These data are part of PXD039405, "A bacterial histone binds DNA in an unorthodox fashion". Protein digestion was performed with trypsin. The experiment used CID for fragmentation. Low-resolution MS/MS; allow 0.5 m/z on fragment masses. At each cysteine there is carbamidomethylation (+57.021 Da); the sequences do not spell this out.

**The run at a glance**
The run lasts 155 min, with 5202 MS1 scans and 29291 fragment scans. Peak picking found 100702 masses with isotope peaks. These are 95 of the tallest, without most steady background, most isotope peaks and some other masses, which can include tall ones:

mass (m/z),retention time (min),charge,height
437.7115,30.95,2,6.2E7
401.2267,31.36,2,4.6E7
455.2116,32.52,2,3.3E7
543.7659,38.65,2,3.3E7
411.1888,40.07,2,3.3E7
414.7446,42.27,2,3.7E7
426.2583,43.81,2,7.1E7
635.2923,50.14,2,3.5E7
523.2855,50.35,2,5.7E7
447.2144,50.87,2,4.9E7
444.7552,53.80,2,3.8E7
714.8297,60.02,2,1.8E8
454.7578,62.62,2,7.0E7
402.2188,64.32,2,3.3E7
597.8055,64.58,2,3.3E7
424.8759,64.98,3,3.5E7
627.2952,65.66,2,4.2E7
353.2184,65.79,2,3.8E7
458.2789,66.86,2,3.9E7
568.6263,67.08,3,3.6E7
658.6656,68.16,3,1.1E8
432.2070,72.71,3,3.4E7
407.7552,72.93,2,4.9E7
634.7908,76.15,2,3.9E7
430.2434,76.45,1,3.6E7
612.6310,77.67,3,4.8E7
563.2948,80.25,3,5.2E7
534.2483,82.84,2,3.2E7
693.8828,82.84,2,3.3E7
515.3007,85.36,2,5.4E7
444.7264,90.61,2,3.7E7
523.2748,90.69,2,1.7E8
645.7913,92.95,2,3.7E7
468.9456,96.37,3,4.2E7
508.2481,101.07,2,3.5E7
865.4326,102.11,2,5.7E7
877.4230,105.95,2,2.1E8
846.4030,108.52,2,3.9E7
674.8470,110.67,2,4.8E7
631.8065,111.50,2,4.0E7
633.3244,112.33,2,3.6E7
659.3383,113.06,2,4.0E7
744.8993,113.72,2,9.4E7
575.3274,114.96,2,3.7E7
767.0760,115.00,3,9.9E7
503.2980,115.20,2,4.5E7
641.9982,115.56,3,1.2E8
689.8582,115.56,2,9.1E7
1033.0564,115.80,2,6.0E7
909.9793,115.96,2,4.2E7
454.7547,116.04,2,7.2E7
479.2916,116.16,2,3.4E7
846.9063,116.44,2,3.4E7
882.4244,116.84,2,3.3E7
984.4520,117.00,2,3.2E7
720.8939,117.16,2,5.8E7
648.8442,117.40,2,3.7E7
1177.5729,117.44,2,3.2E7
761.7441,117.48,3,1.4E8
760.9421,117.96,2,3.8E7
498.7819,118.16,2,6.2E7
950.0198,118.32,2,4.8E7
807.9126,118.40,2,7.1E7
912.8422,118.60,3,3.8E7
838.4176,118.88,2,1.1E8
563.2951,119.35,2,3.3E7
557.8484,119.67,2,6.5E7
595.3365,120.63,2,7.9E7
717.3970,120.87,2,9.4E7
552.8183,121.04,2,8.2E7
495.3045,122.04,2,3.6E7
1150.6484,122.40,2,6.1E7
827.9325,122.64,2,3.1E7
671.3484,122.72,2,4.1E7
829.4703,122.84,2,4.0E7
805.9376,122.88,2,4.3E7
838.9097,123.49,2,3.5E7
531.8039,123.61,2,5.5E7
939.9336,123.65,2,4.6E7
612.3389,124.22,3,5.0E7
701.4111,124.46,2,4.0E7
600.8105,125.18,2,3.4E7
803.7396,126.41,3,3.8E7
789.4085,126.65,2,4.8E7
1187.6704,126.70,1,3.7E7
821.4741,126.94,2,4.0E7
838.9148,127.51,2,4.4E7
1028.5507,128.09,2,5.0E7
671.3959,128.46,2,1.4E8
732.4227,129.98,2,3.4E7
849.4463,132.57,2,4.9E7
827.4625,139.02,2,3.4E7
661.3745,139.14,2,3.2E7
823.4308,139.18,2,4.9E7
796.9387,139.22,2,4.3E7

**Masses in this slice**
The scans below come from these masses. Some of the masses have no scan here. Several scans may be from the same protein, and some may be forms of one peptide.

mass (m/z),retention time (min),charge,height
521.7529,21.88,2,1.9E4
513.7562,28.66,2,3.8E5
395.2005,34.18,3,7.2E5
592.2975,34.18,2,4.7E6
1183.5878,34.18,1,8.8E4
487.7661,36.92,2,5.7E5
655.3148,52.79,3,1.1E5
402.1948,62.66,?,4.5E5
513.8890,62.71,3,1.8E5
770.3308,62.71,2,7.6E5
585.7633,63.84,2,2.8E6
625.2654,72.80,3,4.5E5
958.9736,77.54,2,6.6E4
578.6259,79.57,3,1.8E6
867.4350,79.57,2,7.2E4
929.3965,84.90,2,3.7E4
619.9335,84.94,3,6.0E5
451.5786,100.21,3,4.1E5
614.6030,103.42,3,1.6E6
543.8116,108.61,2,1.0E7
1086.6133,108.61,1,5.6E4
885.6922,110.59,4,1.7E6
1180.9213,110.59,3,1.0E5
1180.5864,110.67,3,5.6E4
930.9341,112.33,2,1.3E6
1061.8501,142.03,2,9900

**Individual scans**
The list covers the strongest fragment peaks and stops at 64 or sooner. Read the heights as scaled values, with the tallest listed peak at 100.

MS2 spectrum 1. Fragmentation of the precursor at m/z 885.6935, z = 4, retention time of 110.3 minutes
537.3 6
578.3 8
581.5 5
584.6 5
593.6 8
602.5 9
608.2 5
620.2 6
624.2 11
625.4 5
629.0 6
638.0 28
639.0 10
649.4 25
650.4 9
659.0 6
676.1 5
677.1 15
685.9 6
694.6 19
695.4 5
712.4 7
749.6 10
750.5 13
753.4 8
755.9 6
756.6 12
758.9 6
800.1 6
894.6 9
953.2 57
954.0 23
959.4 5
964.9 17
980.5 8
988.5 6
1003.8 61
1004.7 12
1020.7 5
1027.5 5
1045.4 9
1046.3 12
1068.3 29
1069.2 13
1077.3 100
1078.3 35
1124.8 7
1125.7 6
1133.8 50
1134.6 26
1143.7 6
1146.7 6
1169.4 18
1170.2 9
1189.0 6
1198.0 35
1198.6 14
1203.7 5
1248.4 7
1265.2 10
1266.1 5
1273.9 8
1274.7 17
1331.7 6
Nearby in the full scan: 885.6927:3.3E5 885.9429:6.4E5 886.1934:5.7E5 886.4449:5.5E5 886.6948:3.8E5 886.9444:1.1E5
Fragment assignments:
* 537.3 = y5
* 624.2 = y6 +S
* 753.4 = y7 +E
* 980.5 = y9 +VQ
* 1143.7 = y10 +Y
* 1331.7 = y12 +ST
* 953.2 = y17++
* 1003.8 = y18++ +T
* 1077.3 = y19++ +M[+15.9949]
* 1133.8 = y20++ +I
* 1169.4 = y21++ +A
* 1198.0 = y22++ +G
* 578.3 = b6
* 649.4 = b7 +A
* 1045.4 = b11
* 1146.7 = b12 +T
* 1203.7 = b13 +G
* 602.5 = b13++
* 1274.7 = b14 +A
* 638.0 = b14++
* 694.6 = b15++ +I
* 1027.5 = b11-H2O
* 650.4 = b7 iso1
Interpretation: AIHAGQAPDPSTGAIM[+15.9949]TPVYLTSTYVQESPGVHK
Chance of being right: 90%
Source protein: Cystathionine gamma-lyase (metB, Q6MGX4)

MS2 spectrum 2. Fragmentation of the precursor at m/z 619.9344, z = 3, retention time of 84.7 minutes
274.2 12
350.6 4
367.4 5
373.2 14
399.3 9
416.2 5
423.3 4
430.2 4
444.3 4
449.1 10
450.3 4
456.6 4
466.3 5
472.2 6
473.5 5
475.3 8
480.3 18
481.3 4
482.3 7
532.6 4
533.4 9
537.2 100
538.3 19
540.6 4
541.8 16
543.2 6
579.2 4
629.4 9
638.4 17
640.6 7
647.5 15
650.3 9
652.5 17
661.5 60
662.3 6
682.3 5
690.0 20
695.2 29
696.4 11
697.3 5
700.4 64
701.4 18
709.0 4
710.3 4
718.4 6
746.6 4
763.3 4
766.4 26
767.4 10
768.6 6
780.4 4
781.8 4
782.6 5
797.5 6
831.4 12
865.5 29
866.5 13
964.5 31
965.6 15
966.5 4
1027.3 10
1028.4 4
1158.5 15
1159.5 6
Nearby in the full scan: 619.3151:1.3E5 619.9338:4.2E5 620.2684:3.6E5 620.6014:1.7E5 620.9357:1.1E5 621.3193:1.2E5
Fragment assignments:
* 423.3 = y3 +TFR
* 480.3 = y4 +G
* 537.2 = y5 +G
* 700.4 = y6 +Y
* 831.4 = y7 +M
* 416.2 = y7++
* 466.3 = b5
* 579.2 = b6 +I
* 650.3 = b7 +A
* 797.5 = b8 +M[+15.9949]
* 399.3 = b8++
* 456.6 = b9++ +D
* 1027.3 = b10 +D
* 1158.5 = b11 +M
* 661.5 = b12++ +Y
* 690.0 = b13++ +G
* 718.4 = b14++ +G
* 682.3 = y6-H2O
* 652.5 = b12-H2O++
* 481.3 = y4 iso1
* 538.3 = y5 iso1
* 701.4 = y6 iso1
* 1028.4 = b10 iso1
* 1159.5 = b11 iso1
Interpretation: GGDHVIAM[+15.9949]DDMYGGTFR
Chance of being right: 99%
Source protein: Cystathionine gamma-lyase (metB, Q6MGX4)

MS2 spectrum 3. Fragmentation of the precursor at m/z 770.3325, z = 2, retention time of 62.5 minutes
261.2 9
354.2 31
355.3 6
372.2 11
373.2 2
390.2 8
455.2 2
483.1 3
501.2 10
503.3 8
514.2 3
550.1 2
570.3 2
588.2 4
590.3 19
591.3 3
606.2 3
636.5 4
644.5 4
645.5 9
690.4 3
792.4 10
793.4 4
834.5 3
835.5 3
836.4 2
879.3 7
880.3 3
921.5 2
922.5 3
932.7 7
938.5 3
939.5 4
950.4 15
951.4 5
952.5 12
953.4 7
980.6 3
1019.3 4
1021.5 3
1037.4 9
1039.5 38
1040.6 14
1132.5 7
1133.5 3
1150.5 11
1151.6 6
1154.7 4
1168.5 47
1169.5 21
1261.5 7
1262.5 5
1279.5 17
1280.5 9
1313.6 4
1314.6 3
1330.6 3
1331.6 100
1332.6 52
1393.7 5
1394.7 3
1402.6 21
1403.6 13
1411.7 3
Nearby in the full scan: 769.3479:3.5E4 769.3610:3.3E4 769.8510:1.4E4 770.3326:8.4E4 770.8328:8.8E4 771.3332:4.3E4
Fragment assignments:
* 261.2 = y3 +GGK
* 390.2 = y4 +E
* 503.3 = y5 +L
* 590.3 = y6 +S
* 792.4 = y8 +MA
* 952.5 = y9 +C
* 1039.5 = y10 +S
* 1168.5 = y11 +E
* 1331.6 = y12 +Y
* 1402.6 = y13 +A
* 372.2 = b3 +HAY
* 501.2 = b4 +E
* 588.2 = b5 +S
* 879.3 = b7 +CM
* 950.4 = b8 +A
* 1037.4 = b9 +S
* 1150.5 = b10 +L
* 1279.5 = b11 +E
* 1393.7 = b13 +GG
* 1021.5 = y10-H2O
* 1313.6 = y12-H2O
* 354.2 = b3-H2O
* 483.1 = b4-H2O
* 570.3 = b5-H2O
* 1019.3 = b9-H2O
* 1132.5 = b10-H2O
* 1261.5 = b11-H2O
* 355.3 = b3-H2O iso1
* 591.3 = y6 iso1
* 793.4 = y8 iso1
* 880.3 = b7 iso1
* 951.4 = b8 iso1
* 953.4 = y9 iso1
* 1040.6 = y10 iso1
* 1133.5 = b10-H2O iso1
* 1169.5 = y11 iso1
* 1262.5 = b11-H2O iso1
* 1280.5 = b11 iso1
* 1332.6 = y12 iso1
* 1394.7 = b13 iso1
* 1403.6 = y13 iso1
Interpretation: HAYESCMASLEGGK
Chance of being right: 99%
Source protein: Cystathionine gamma-lyase (metB, Q6MGX4)

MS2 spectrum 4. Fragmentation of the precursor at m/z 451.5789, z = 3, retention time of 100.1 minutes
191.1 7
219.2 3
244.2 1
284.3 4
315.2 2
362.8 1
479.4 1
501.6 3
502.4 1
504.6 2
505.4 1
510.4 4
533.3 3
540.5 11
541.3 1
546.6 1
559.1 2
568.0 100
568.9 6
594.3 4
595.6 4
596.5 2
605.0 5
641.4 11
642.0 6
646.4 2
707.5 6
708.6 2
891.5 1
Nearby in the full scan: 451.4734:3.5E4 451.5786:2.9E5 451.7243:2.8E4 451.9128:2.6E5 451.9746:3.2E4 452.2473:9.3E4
Fragment assignments:
* 533.3 = y5
* 646.4 = y6 +I
* 568.0 = y10++
* 219.2 = b2 +MS
* 707.5 = b6
* 891.5 = b8 +IA
* 191.1 = a2
* 708.6 = b6 iso1
Interpretation: MSFVIEIAVTSR
Chance of being right: 80%
Other candidates: another sequence or form [20%]
Source protein: histidine kinase (LMANV2_90060, A0AAQ1SR20, Leptospira interrogans), if the peptide is right

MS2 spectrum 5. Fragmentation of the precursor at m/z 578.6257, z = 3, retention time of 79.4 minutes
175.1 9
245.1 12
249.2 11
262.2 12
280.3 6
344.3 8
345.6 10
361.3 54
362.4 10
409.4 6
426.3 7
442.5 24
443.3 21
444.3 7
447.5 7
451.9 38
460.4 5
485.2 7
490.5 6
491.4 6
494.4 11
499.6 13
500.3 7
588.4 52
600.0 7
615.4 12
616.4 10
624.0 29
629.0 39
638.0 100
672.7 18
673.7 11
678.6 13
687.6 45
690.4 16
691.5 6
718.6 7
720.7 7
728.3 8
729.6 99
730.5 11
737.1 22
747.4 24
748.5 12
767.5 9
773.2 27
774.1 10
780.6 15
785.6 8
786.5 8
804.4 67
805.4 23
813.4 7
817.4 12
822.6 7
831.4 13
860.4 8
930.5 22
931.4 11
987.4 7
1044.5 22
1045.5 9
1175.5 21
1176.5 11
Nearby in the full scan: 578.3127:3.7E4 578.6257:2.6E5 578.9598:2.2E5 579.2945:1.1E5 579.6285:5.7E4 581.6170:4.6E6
Fragment assignments:
* 175.1 = y1 +R
* 262.2 = y2 +S
* 361.3 = y3 +V
* 460.4 = y4 +V
* 280.3 = y5++ +V
* 690.4 = y6 +M
* 747.4 = y7 +G
* 804.4 = y8 +G
* 672.7 = y13++
* 729.6 = y15++ +GG
* 615.4 = b6
* 831.4 = b8 +DT
* 930.5 = b9 +V
* 987.4 = b10 +G
* 494.4 = b10++
* 1044.5 = b11 +G
* 1175.5 = b12 +M
* 588.4 = b12++
* 638.0 = b13++ +V
* 687.6 = b14++ +V
* 737.1 = b15++ +V
* 780.6 = b16++ +S
* 245.1 = y2-NH3
* 344.3 = y3-NH3
* 813.4 = b8-H2O
* 485.2 = b10-H2O++
* 629.0 = b13-H2O++
* 249.2 = a2
* 362.4 = y3 iso1
* 691.5 = y6 iso1
* 748.5 = y7 iso1
* 805.4 = y8 iso1
* 931.4 = b9 iso1
* 1045.5 = b11 iso1
* 1176.5 = b12 iso1
Interpretation: YIGGHSDTVGGMVVVSR
Chance of being right: 99%
Source protein: Cystathionine gamma-lyase (metB, Q6MGX4)

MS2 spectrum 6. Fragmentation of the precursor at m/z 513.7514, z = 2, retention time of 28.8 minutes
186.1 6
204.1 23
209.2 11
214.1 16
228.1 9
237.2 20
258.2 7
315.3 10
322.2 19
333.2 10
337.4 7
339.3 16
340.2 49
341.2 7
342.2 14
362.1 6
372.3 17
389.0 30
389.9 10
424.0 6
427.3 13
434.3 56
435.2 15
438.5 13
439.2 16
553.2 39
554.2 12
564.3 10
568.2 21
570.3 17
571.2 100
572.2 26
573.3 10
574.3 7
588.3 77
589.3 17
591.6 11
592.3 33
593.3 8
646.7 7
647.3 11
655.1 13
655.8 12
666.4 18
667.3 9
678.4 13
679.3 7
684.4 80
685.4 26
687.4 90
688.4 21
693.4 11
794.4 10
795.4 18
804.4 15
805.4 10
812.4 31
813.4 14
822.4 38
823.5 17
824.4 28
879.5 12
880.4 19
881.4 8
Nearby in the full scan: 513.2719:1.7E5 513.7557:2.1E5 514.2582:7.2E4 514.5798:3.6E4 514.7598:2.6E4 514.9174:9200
Fragment assignments:
* 372.3 = y3 +PQK
* 588.3 = y5 +ES
* 687.4 = y6 +V
* 824.4 = y7 +H
* 340.2 = b3 +AMH
* 439.2 = b4 +V
* 568.2 = b5 +E
* 880.4 = b8 +SPQ
* 258.2 = y2-NH3
* 570.3 = y5-H2O
* 571.2 = y5-NH3
* 186.1 = b2-NH3
* 322.2 = b3-H2O
* 572.2 = y5-NH3 iso1
* 589.3 = y5 iso1
* 688.4 = y6 iso1
* 881.4 = b8 iso1
Interpretation: AMHVESPQK
Chance of being right: 90%
Source protein: Protein containing CheY-like receiver (Bd2469, Q6MKD1)

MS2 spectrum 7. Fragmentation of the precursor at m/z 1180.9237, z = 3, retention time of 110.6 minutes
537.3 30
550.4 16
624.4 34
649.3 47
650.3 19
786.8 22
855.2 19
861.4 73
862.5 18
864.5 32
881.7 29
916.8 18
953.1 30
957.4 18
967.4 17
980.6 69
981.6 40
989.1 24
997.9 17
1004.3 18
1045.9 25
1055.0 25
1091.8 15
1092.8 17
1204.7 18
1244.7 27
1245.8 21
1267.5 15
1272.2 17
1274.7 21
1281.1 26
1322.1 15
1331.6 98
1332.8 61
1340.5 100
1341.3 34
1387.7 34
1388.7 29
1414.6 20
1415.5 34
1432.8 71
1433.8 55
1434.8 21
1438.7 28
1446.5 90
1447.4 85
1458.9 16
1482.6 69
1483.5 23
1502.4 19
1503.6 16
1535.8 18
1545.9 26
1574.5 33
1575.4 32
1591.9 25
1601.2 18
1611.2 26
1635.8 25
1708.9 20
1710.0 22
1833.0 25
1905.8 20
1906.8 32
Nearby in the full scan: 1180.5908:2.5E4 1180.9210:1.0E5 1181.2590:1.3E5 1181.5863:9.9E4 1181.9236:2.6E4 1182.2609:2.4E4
Fragment assignments:
* 537.3 = y5
* 624.4 = y6 +S
* 980.6 = y9 +VQE
* 1244.7 = y11 +TY
* 1331.6 = y12 +S
* 1432.8 = y13 +T
* 1708.9 = y15 +YL
* 855.2 = y15++
* 953.1 = y17++ +PV
* 1340.5 = y25++
* 1446.5 = y27++ +PD
* 1574.5 = y30++ +GQA
* 649.3 = b7
* 861.4 = b9 +PD
* 1274.7 = b14
* 1387.7 = b15 +I
* 1635.8 = b17 +M[+15.9949]T
* 916.8 = b19++ +PV
* 997.9 = b20++ +Y
* 1055.0 = b21++ +L
* 1281.1 = b25++
* 1458.9 = b28++ +VQE
* 1502.4 = b29++ +S
* 1414.6 = y13-H2O
* 989.1 = b20-H2O++
* 1545.9 = y14 or y29++
* 650.3 = b7 iso1
* 862.5 = b9 iso1
* 981.6 = y9 iso1
* 1245.8 = y11 iso1
* 1388.7 = b15 iso1
* 1433.8 = y13 iso1
* 1710.0 = y15 iso1
Interpretation: AIHAGQAPDPSTGAIM[+15.9949]TPVYLTSTYVQESPGVHK via the M+1 peak
Chance of being right: 85%
Other candidates: another sequence or form [15%]
Source protein: Cystathionine gamma-lyase (metB, Q6MGX4)

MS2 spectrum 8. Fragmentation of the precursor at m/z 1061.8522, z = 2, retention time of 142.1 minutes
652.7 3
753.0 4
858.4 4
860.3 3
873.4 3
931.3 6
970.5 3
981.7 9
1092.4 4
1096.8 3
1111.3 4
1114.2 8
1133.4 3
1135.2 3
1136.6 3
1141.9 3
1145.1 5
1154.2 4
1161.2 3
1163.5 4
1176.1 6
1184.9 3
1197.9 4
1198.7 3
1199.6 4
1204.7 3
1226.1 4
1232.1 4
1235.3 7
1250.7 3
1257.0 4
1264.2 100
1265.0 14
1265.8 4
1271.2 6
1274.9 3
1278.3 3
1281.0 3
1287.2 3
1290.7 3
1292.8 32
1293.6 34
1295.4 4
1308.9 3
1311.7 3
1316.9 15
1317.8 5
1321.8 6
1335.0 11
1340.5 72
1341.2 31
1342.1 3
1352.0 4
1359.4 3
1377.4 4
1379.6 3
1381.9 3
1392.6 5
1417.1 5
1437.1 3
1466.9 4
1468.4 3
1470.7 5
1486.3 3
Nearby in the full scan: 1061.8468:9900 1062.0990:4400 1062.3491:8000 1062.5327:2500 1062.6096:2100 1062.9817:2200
Fragment assignments: no ion series assigned
Interpretation: none found

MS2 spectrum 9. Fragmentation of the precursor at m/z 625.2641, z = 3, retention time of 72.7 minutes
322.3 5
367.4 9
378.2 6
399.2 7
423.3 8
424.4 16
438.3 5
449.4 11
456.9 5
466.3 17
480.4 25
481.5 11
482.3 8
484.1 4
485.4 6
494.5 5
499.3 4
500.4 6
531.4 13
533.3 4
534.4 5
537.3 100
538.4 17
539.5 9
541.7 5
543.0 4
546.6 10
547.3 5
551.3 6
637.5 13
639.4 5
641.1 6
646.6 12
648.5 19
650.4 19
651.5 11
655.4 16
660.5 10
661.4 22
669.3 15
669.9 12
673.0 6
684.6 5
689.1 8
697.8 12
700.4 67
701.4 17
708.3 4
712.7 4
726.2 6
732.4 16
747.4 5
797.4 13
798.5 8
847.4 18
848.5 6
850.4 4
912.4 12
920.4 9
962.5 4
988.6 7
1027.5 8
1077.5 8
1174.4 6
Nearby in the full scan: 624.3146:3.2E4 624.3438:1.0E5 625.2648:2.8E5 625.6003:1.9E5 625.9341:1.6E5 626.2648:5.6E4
Relative to scan 2, this peptide measures about 15.99 Da heavier. Recurring here: scan 2's b8, b8++, b9++, b10, y3, y4, y5 and y6. Moved by the same mass, divided by the ion's charge: scan 2's b11 to 1174.4, b12++ to 669.3, b13++ to 697.8, y7 to 847.4, y7++ to 424.4.
Fragment assignments:
* 322.3 = y2 +FR
* 423.3 = y3 +T
* 480.4 = y4 +G
* 537.3 = y5 +G
* 700.4 = y6 +Y
* 847.4 = y7 +M[+15.9949]
* 424.4 = y7++
* 962.5 = y8 +D
* 1077.5 = y9 +D
* 648.5 = y11++ +AM[+15.9949]
* 466.3 = b5
* 650.4 = b7 +IA
* 797.4 = b8 +M[+15.9949]
* 399.2 = b8++
* 912.4 = b9 +D
* 456.9 = b9++
* 1027.5 = b10 +D
* 1174.4 = b11 +M[+15.9949]
* 669.3 = b12++ +Y
* 697.8 = b13++ +G
* 850.4 = b16++ +GTF
* 660.5 = b12-H2O++
* 438.3 = a5
* 551.3 = a6
* 481.5 = y4 iso1
* 538.4 = y5 iso1
* 701.4 = y6 iso1
* 798.5 = b8 iso1
* 848.5 = y7 iso1
Interpretation: GGDHVIAM[+15.9949]DDM[+15.9949]YGGTFR
Chance of being right: 99%
Source protein: Cystathionine gamma-lyase (metB, Q6MGX4)

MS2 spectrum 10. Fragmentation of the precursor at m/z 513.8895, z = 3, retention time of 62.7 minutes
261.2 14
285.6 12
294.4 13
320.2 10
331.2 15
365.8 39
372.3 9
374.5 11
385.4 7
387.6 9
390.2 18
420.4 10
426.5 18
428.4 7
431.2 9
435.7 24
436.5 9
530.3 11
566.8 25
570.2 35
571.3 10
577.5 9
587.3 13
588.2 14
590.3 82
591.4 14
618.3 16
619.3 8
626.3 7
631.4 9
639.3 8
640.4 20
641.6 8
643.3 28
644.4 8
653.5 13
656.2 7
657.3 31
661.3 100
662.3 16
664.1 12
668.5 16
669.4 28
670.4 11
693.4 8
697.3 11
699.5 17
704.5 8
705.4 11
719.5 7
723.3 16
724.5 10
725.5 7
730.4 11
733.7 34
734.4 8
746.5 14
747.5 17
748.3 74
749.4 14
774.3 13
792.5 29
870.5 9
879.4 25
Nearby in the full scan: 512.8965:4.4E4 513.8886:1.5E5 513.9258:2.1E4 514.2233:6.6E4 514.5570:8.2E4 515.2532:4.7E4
The same neutral mass as scan 3, in a different charge state and at about the same time. The peaks in common include scan 3's b5, b7, y3, y4, y6 and y8.
Fragment assignments:
* 261.2 = y3 +GGK
* 390.2 = y4 +E
* 590.3 = y6 +SL
* 661.3 = y7 +A
* 331.2 = y7++
* 792.5 = y8 +M
* 588.2 = b5
* 748.3 = b6 +C
* 879.4 = b7 +M
* 640.4 = b11++
* 697.3 = b13++ +GG
* 657.3 = y12-H2O++
* 570.2 = b5-H2O
* 631.4 = b11-H2O++
* 372.3 = b3 or y4-H2O
* 571.3 = b5-H2O iso1
* 591.4 = y6 iso1
* 662.3 = y7 iso1
* 749.4 = b6 iso1
Interpretation: HAYESCMASLEGGK
Chance of being right: 99%
Source protein: Cystathionine gamma-lyase (metB, Q6MGX4)

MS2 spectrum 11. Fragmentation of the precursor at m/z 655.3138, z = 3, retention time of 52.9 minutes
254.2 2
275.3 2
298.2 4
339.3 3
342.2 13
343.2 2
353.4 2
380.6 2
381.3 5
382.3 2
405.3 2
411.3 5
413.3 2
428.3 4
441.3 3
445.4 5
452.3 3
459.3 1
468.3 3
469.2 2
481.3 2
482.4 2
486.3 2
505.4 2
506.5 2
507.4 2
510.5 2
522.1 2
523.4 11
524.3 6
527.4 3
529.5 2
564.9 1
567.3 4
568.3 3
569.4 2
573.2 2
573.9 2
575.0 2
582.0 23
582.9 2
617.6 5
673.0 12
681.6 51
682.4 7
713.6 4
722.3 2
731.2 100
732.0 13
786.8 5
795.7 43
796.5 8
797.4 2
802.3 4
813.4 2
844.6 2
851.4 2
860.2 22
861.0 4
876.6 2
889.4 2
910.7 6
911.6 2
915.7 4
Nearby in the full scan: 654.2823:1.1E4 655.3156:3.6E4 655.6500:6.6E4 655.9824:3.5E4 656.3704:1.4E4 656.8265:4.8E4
Fragment assignments:
* 582.0 = y10++
* 617.6 = y11++ +A
* 681.6 = y12++ +Q
* 795.7 = y14++ +EV
* 860.2 = y15++ +E
* 910.7 = y16++ +T
* 802.3 = b8
* 486.3 = b5-H2O
* 731.2 = y13++ or b7
Interpretation: GSTEEVQASGEQSLRTER
Chance of being right: 99%
Source protein: Protein containing CheY-like receiver (Bd2469, Q6MKD1)

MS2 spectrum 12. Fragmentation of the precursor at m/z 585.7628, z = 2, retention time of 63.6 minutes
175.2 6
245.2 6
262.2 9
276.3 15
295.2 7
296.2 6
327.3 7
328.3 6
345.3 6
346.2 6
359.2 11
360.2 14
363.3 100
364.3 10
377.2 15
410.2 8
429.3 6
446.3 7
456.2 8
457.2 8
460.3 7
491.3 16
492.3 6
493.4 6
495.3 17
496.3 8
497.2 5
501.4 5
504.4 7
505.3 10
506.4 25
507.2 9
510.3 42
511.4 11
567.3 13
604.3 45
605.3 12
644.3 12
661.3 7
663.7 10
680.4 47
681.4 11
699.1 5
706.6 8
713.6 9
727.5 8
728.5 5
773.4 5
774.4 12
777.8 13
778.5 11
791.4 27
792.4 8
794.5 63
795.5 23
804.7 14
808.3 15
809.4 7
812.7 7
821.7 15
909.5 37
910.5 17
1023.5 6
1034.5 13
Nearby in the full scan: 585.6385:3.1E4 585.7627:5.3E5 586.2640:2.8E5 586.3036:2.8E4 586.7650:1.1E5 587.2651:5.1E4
Fragment assignments:
* 175.2 = y1 +R
* 276.3 = y2 +T
* 363.3 = y3 +S
* 510.3 = y4 +F
* 567.3 = y5 +G
* 680.4 = y6 +L
* 794.5 = y7 +N
* 909.5 = y8 +D
* 1023.5 = y9 +N
* 262.2 = b2 +M[+15.9949]N
* 377.2 = b3 +D
* 491.3 = b4 +N
* 604.3 = b5 +L
* 661.3 = b6 +G
* 808.3 = b7 +F
* 345.3 = y3-H2O
* 446.3 = y8-H2O++
* 245.2 = b2-NH3
* 359.2 = b3-H2O
* 360.2 = b3-NH3
* 644.3 = b6-NH3
* 791.4 = b7-NH3
* 364.3 = y3 iso1
* 511.4 = y4 iso1
* 605.3 = b5 iso1
* 681.4 = y6 iso1
* 792.4 = b7-NH3 iso1
* 795.5 = y7 iso1
* 809.4 = b7 iso1
* 910.5 = y8 iso1
Interpretation: M[+15.9949]NDNLGFSTR
Chance of being right: 99%
Source protein: Cystathionine gamma-lyase (metB, Q6MGX4)

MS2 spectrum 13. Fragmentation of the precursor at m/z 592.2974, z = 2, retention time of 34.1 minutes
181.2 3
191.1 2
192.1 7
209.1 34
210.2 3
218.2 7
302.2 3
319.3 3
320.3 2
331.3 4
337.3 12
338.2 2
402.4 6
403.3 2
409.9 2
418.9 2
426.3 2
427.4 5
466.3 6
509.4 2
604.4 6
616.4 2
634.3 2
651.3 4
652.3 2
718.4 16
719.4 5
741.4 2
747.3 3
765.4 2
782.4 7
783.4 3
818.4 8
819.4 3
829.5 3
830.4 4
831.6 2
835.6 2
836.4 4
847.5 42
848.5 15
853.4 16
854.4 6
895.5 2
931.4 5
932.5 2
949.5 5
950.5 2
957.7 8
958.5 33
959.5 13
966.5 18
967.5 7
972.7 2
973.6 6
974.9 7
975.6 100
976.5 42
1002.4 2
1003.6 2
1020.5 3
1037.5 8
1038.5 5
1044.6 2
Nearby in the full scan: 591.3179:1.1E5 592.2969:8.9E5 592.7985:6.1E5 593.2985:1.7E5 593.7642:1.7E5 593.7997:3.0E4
Fragment assignments:
* 218.2 = y2 +AK
* 331.3 = y3 +I
* 402.4 = y4 +A
* 604.4 = y6 +AM
* 718.4 = y7 +N
* 847.5 = y8 +E
* 975.6 = y9 +Q
* 209.1 = b2 +AH
* 337.3 = b3 +Q
* 466.3 = b4 +E
* 651.3 = b6 +NA
* 782.4 = b7 +M
* 853.4 = b8 +A
* 966.5 = b9 +I
* 1037.5 = b10 +A
* 829.5 = y8-H2O
* 830.4 = y8-NH3
* 958.5 = y9-NH3
* 191.1 = b2-H2O
* 319.3 = b3-H2O
* 634.3 = b6-NH3
* 765.4 = b7-NH3
* 836.4 = b8-NH3
* 949.5 = b9-NH3
* 1020.5 = b10-NH3
* 181.2 = a2
* 403.3 = y4 iso1
* 652.3 = b6 iso1
* 719.4 = y7 iso1
* 783.4 = b7 iso1
* 831.6 = y8-NH3 iso1
* 848.5 = y8 iso1
* 854.4 = b8 iso1
* 950.5 = b9-NH3 iso1
* 959.5 = y9-NH3 iso1
* 967.5 = b9 iso1
* 976.5 = y9 iso1
* 1038.5 = b10 iso1
Interpretation: AHQENAMAIAK
Chance of being right: 99%
Source protein: Cystathionine gamma-lyase (metB, Q6MGX4)

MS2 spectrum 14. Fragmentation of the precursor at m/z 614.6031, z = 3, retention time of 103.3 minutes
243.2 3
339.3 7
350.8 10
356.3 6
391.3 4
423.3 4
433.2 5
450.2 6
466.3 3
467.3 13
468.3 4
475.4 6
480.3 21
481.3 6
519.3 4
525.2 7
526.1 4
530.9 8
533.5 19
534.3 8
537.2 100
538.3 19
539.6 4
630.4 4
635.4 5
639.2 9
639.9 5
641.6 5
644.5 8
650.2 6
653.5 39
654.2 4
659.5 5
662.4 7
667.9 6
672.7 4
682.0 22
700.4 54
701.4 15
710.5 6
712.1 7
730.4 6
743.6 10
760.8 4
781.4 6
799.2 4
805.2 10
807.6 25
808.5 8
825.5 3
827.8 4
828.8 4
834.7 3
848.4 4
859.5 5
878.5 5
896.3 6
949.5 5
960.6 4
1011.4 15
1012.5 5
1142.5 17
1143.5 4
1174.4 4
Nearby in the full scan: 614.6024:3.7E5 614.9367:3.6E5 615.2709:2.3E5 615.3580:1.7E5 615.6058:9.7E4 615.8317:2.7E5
Against scan 2, the neutral mass is about 15.99 Da lighter. The peaks in common include that scan's b5, b7, y3, y4, y5 and y6. Shifted by that mass, divided by the ion's charge: that scan's b8 to 781.4, b8++ to 391.3, b10 to 1011.4, b11 to 1142.5, b12++ to 653.5.
Fragment assignments:
* 423.3 = y3 +TFR
* 480.3 = y4 +G
* 537.2 = y5 +G
* 700.4 = y6 +Y
* 350.8 = y6++
* 466.3 = b5
* 650.2 = b7 +IA
* 781.4 = b8 +M
* 391.3 = b8++
* 896.3 = b9 +D
* 1011.4 = b10 +D
* 1142.5 = b11 +M
* 653.5 = b12++ +Y
* 682.0 = b13++ +G
* 710.5 = b14++ +G
* 760.8 = b15++ +T
* 519.3 = y5-H2O
* 1174.4 = y10-H2O
* 644.5 = b12-H2O++
* 481.3 = y4 iso1
* 538.3 = y5 iso1
* 701.4 = y6 iso1
* 1012.5 = b10 iso1
* 1143.5 = b11 iso1
Interpretation: GGDHVIAMDDMYGGTFR
Chance of being right: 99%
Source protein: Cystathionine gamma-lyase (metB, Q6MGX4)

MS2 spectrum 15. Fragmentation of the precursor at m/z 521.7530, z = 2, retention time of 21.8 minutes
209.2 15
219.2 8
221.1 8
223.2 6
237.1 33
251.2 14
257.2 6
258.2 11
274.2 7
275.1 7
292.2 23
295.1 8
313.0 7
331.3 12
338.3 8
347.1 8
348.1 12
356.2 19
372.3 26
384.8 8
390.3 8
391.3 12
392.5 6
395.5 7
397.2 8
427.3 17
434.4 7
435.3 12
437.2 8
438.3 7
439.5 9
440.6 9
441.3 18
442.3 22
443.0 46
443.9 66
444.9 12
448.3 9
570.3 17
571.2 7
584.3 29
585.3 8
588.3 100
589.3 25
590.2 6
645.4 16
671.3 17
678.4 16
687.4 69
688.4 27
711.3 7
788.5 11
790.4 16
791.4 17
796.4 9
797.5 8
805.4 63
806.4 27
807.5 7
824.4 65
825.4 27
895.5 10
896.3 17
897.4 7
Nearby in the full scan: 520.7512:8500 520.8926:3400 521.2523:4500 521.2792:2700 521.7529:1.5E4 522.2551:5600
Relative to scan 6, this peptide measures about 16.00 Da heavier. The peaks in common include that scan's y3, y5, y6 and y7. Moved by the same mass: that scan's b3 to 356.2, b5 to 584.3, b8 to 896.3.
Fragment assignments:
* 275.1 = y2 +QK
* 372.3 = y3 +P
* 588.3 = y5 +ES
* 687.4 = y6 +V
* 824.4 = y7 +H
* 356.2 = b3 +AM[+15.9949]H
* 584.3 = b5 +VE
* 671.3 = b6 +S
* 896.3 = b8 +PQ
* 257.2 = y2-H2O
* 441.3 = y4-H2O
* 442.3 = y4-NH3
* 570.3 = y5-H2O
* 437.2 = b4-H2O
* 585.3 = b5 iso1
* 589.3 = y5 iso1
* 688.4 = y6 iso1
* 825.4 = y7 iso1
* 897.4 = b8 iso1
Interpretation: AM[+15.9949]HVESPQK
Chance of being right: 99%
Source protein: Protein containing CheY-like receiver (Bd2469, Q6MKD1)

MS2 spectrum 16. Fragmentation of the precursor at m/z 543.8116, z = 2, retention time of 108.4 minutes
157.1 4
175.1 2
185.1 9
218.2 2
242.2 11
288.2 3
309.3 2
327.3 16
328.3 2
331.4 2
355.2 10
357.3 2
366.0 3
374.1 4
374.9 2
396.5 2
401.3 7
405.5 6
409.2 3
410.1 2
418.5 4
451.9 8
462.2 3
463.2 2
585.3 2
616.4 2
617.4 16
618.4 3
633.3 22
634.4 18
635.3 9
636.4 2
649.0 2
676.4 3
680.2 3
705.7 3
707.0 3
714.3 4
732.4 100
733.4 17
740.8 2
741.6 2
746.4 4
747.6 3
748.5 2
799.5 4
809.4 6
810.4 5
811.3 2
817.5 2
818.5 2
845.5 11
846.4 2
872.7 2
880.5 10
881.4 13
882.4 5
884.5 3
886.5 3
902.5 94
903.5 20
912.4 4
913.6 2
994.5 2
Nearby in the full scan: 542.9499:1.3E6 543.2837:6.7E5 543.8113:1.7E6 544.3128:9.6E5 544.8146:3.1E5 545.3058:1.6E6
Fragment assignments:
* 175.1 = y1 +R
* 288.2 = y2 +I
* 401.3 = y3 +L
* 617.4 = y5 +DT
* 309.3 = y5++
* 732.4 = y6 +D
* 845.5 = y7 +I
* 902.5 = y8 +G
* 451.9 = y8++
* 185.1 = b2 +AL
* 242.2 = b3 +G
* 355.2 = b4 +I
* 585.3 = b6 +DD
* 799.5 = b8 +TL
* 912.4 = b9 +I
* 714.3 = y6-H2O
* 327.3 = a4
* 618.4 = y5 iso1
* 733.4 = y6 iso1
* 846.4 = y7 iso1
* 903.5 = y8 iso1
* 913.6 = b9 iso1
Interpretation: ALGIDDTLIR
Chance of being right: 99%
Source protein: Cystathionine gamma-lyase (metB, Q6MGX4)

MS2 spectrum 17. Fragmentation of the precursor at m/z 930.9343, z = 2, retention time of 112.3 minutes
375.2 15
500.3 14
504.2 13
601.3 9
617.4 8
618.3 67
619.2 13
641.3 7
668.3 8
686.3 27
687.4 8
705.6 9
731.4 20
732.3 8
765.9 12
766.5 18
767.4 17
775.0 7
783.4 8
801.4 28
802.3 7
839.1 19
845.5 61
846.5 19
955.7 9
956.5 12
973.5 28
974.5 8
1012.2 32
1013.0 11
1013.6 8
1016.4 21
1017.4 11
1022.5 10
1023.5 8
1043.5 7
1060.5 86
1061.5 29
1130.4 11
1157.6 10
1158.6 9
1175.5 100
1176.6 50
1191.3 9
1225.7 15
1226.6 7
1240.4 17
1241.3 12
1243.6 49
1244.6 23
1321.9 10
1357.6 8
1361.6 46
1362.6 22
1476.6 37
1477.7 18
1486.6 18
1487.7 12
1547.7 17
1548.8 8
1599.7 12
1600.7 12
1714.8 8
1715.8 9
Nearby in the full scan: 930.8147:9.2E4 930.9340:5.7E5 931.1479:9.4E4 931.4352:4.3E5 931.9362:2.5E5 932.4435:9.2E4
Fragment assignments:
* 375.2 = y3 +LDK
* 504.2 = y4 +E
* 618.3 = y5 +N
* 731.4 = y6 +I
* 845.5 = y7 +N
* 973.5 = y8 +Q
* 1060.5 = y9 +S
* 1175.5 = y10 +D
* 1361.6 = y11 +W
* 1476.6 = y12 +D
* 1547.7 = y13 +A
* 839.1 = y14++ +E
* 500.3 = b5
* 686.3 = b6 +W
* 801.4 = b7 +D
* 1016.4 = b9 +SQ
* 1130.4 = b10 +N
* 1243.6 = b11 +I
* 1357.6 = b12 +N
* 1486.6 = b13 +E
* 1599.7 = b14 +L
* 1714.8 = b15 +D
* 601.3 = y5-NH3
* 956.5 = y8-NH3
* 1043.5 = y9-NH3
* 1157.6 = y10-H2O
* 668.3 = b6-H2O
* 783.4 = b7-H2O
* 619.2 = y5 iso1
* 687.4 = b6 iso1
* 732.3 = y6 iso1
* 802.3 = b7 iso1
* 846.5 = y7 iso1
* 974.5 = y8 iso1
* 1017.4 = b9 iso1
* 1061.5 = y9 iso1
* 1176.6 = y10 iso1
* 1244.6 = b11 iso1
* 1362.6 = y11 iso1
* 1477.7 = y12 iso1
* 1487.7 = b13 iso1
* 1548.8 = y13 iso1
* 1600.7 = b14 iso1
* 1715.8 = b15 iso1
Interpretation: ALEADWDSQNINELDK
Chance of being right: 99%
Source protein: Protein containing CheY-like receiver (Bd2469, Q6MKD1)

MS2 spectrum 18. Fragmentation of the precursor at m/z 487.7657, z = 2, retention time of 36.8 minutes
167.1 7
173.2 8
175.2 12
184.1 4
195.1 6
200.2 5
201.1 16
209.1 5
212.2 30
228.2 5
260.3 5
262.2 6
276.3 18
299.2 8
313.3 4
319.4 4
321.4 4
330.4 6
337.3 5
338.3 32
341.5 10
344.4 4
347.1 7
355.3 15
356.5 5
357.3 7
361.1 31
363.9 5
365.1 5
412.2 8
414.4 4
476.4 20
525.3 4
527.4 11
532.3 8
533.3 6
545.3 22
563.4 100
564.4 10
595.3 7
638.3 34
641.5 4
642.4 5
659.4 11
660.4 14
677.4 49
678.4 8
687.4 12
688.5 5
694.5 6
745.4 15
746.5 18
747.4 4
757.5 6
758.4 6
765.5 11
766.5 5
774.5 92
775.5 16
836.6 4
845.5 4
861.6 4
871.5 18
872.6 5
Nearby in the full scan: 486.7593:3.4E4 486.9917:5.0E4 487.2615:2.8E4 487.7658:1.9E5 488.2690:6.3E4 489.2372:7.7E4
Fragment assignments:
* 175.2 = y1 +R
* 276.3 = y2 +T
* 476.4 = y4 +TV
* 563.4 = y5 +S
* 677.4 = y6 +N
* 774.5 = y7 +P
* 861.6 = y8 +S
* 201.1 = b2 +LS
* 412.2 = b4 +PN
* 357.3 = y3-H2O
* 545.3 = y5-H2O
* 659.4 = y6-H2O
* 660.4 = y6-NH3
* 757.5 = y7-NH3
* 173.2 = a2
* 564.4 = y5 iso1
* 678.4 = y6 iso1
* 775.5 = y7 iso1
Interpretation: LSPNSTVTR
Chance of being right: 99%
Source protein: Protein containing CheY-like receiver (Bd2469, Q6MKD1)

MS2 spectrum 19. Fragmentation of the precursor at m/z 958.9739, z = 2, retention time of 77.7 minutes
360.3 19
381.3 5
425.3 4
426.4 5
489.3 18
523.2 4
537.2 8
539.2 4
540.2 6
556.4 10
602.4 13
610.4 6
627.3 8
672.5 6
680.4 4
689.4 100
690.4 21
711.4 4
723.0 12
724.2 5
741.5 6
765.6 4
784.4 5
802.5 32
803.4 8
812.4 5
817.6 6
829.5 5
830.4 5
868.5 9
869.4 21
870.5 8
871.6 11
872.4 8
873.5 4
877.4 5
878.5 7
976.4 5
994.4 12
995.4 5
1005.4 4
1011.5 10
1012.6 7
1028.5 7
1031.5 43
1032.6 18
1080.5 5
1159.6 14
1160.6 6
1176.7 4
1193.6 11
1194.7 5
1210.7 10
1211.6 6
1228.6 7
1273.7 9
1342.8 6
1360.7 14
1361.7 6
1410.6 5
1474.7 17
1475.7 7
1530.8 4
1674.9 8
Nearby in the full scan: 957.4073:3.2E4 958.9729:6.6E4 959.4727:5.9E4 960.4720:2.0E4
Fragment assignments:
* 360.3 = y3 +GQR
* 489.3 = y4 +E
* 602.4 = y5 +I
* 689.4 = y6 +S
* 802.5 = y7 +I
* 1031.5 = y10 +AAS
* 1159.6 = y11 +Q
* 1273.7 = y12 +N
* 1360.7 = y13 +S
* 1474.7 = y14 +N
* 1674.9 = y16 +SL
* 1028.5 = b10
* 1228.6 = b12 +SI
* 784.4 = y7-H2O
* 871.6 = y8-H2O
* 1342.8 = y13-H2O
* 425.3 = b4-H2O
* 426.4 = b4-NH3
* 539.2 = b5-H2O
* 540.2 = b5-NH3
* 627.3 = b6-NH3
* 868.5 = b8-H2O
* 869.4 = b8-NH3
* 1011.5 = b10-NH3
* 1210.7 = b12-H2O
* 1410.6 = b14-H2O
* 690.4 = y6 iso1
* 803.4 = y7 iso1
* 870.5 = b8-NH3 iso1
* 1012.6 = b10-NH3 iso1
* 1032.6 = y10 iso1
* 1160.6 = y11 iso1
* 1361.7 = y13 iso1
* 1475.7 = y14 iso1
Interpretation: QNSLNSNQAASISIEGQR
Chance of being right: 99%
Source protein: Chemotaxis protein (Bd0121, Q6MRG4)

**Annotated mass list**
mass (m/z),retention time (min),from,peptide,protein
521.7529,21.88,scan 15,AM[+15.9949]HVESPQK,Protein containing CheY-like receiver (Q6MKD1)
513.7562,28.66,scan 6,AMHVESPQK,Protein containing CheY-like receiver (Q6MKD1)
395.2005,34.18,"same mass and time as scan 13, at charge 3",AHQENAMAIAK,metB
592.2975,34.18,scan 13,AHQENAMAIAK,metB
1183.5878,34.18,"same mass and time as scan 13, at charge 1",AHQENAMAIAK,metB
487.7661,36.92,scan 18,LSPNSTVTR,Protein containing CheY-like receiver (Q6MKD1)
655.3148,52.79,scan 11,GSTEEVQASGEQSLRTER,Protein containing CheY-like receiver (Q6MKD1)
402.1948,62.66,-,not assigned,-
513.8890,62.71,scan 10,HAYESCMASLEGGK,metB
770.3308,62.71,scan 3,HAYESCMASLEGGK,metB
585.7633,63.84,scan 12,M[+15.9949]NDNLGFSTR,metB
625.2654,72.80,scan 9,GGDHVIAM[+15.9949]DDM[+15.9949]YGGTFR,metB
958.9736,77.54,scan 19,QNSLNSNQAASISIEGQR,Chemotaxis protein (Q6MRG4)
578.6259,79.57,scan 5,YIGGHSDTVGGMVVVSR,metB
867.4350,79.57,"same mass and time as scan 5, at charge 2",YIGGHSDTVGGMVVVSR,metB
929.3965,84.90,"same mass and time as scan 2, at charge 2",GGDHVIAM[+15.9949]DDMYGGTFR,metB
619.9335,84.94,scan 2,GGDHVIAM[+15.9949]DDMYGGTFR,metB
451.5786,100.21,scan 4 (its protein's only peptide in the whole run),MSFVIEIAVTSR (uncertain),"histidine kinase (A0AAQ1SR20), if the peptide is right (rests on one peptide)"
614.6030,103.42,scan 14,GGDHVIAMDDMYGGTFR,metB
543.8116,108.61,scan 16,ALGIDDTLIR,metB
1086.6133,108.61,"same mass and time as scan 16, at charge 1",ALGIDDTLIR,metB
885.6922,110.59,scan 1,AIHAGQAPDPSTGAIM[+15.9949]TPVYLTSTYVQESPGVHK,metB
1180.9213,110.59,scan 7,AIHAGQAPDPSTGAIM[+15.9949]TPVYLTSTYVQESPGVHK via the M+1 peak,metB
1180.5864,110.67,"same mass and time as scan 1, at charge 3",AIHAGQAPDPSTGAIM[+15.9949]TPVYLTSTYVQESPGVHK,metB
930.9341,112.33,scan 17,ALEADWDSQNINELDK,Protein containing CheY-like receiver (Q6MKD1)
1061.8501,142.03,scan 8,not assigned,-

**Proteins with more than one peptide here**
- Scans 1, 2, 3, 5, 7, 9, 10, 12, 13, 14 and 16: 7 peptides of Cystathionine gamma-lyase (metB, Q6MGX4). These scans cover residues 4-47, 60-73, 94-110, 203-219, 258-268 and 356-365 of its 387 residues.
- Scans 6, 11, 15, 17 and 18: 4 peptides of Protein containing CheY-like receiver (Bd2469, Q6MKD1). These scans cover residues 132-140, 162-179, 296-304 and 313-328 of its 340 residues.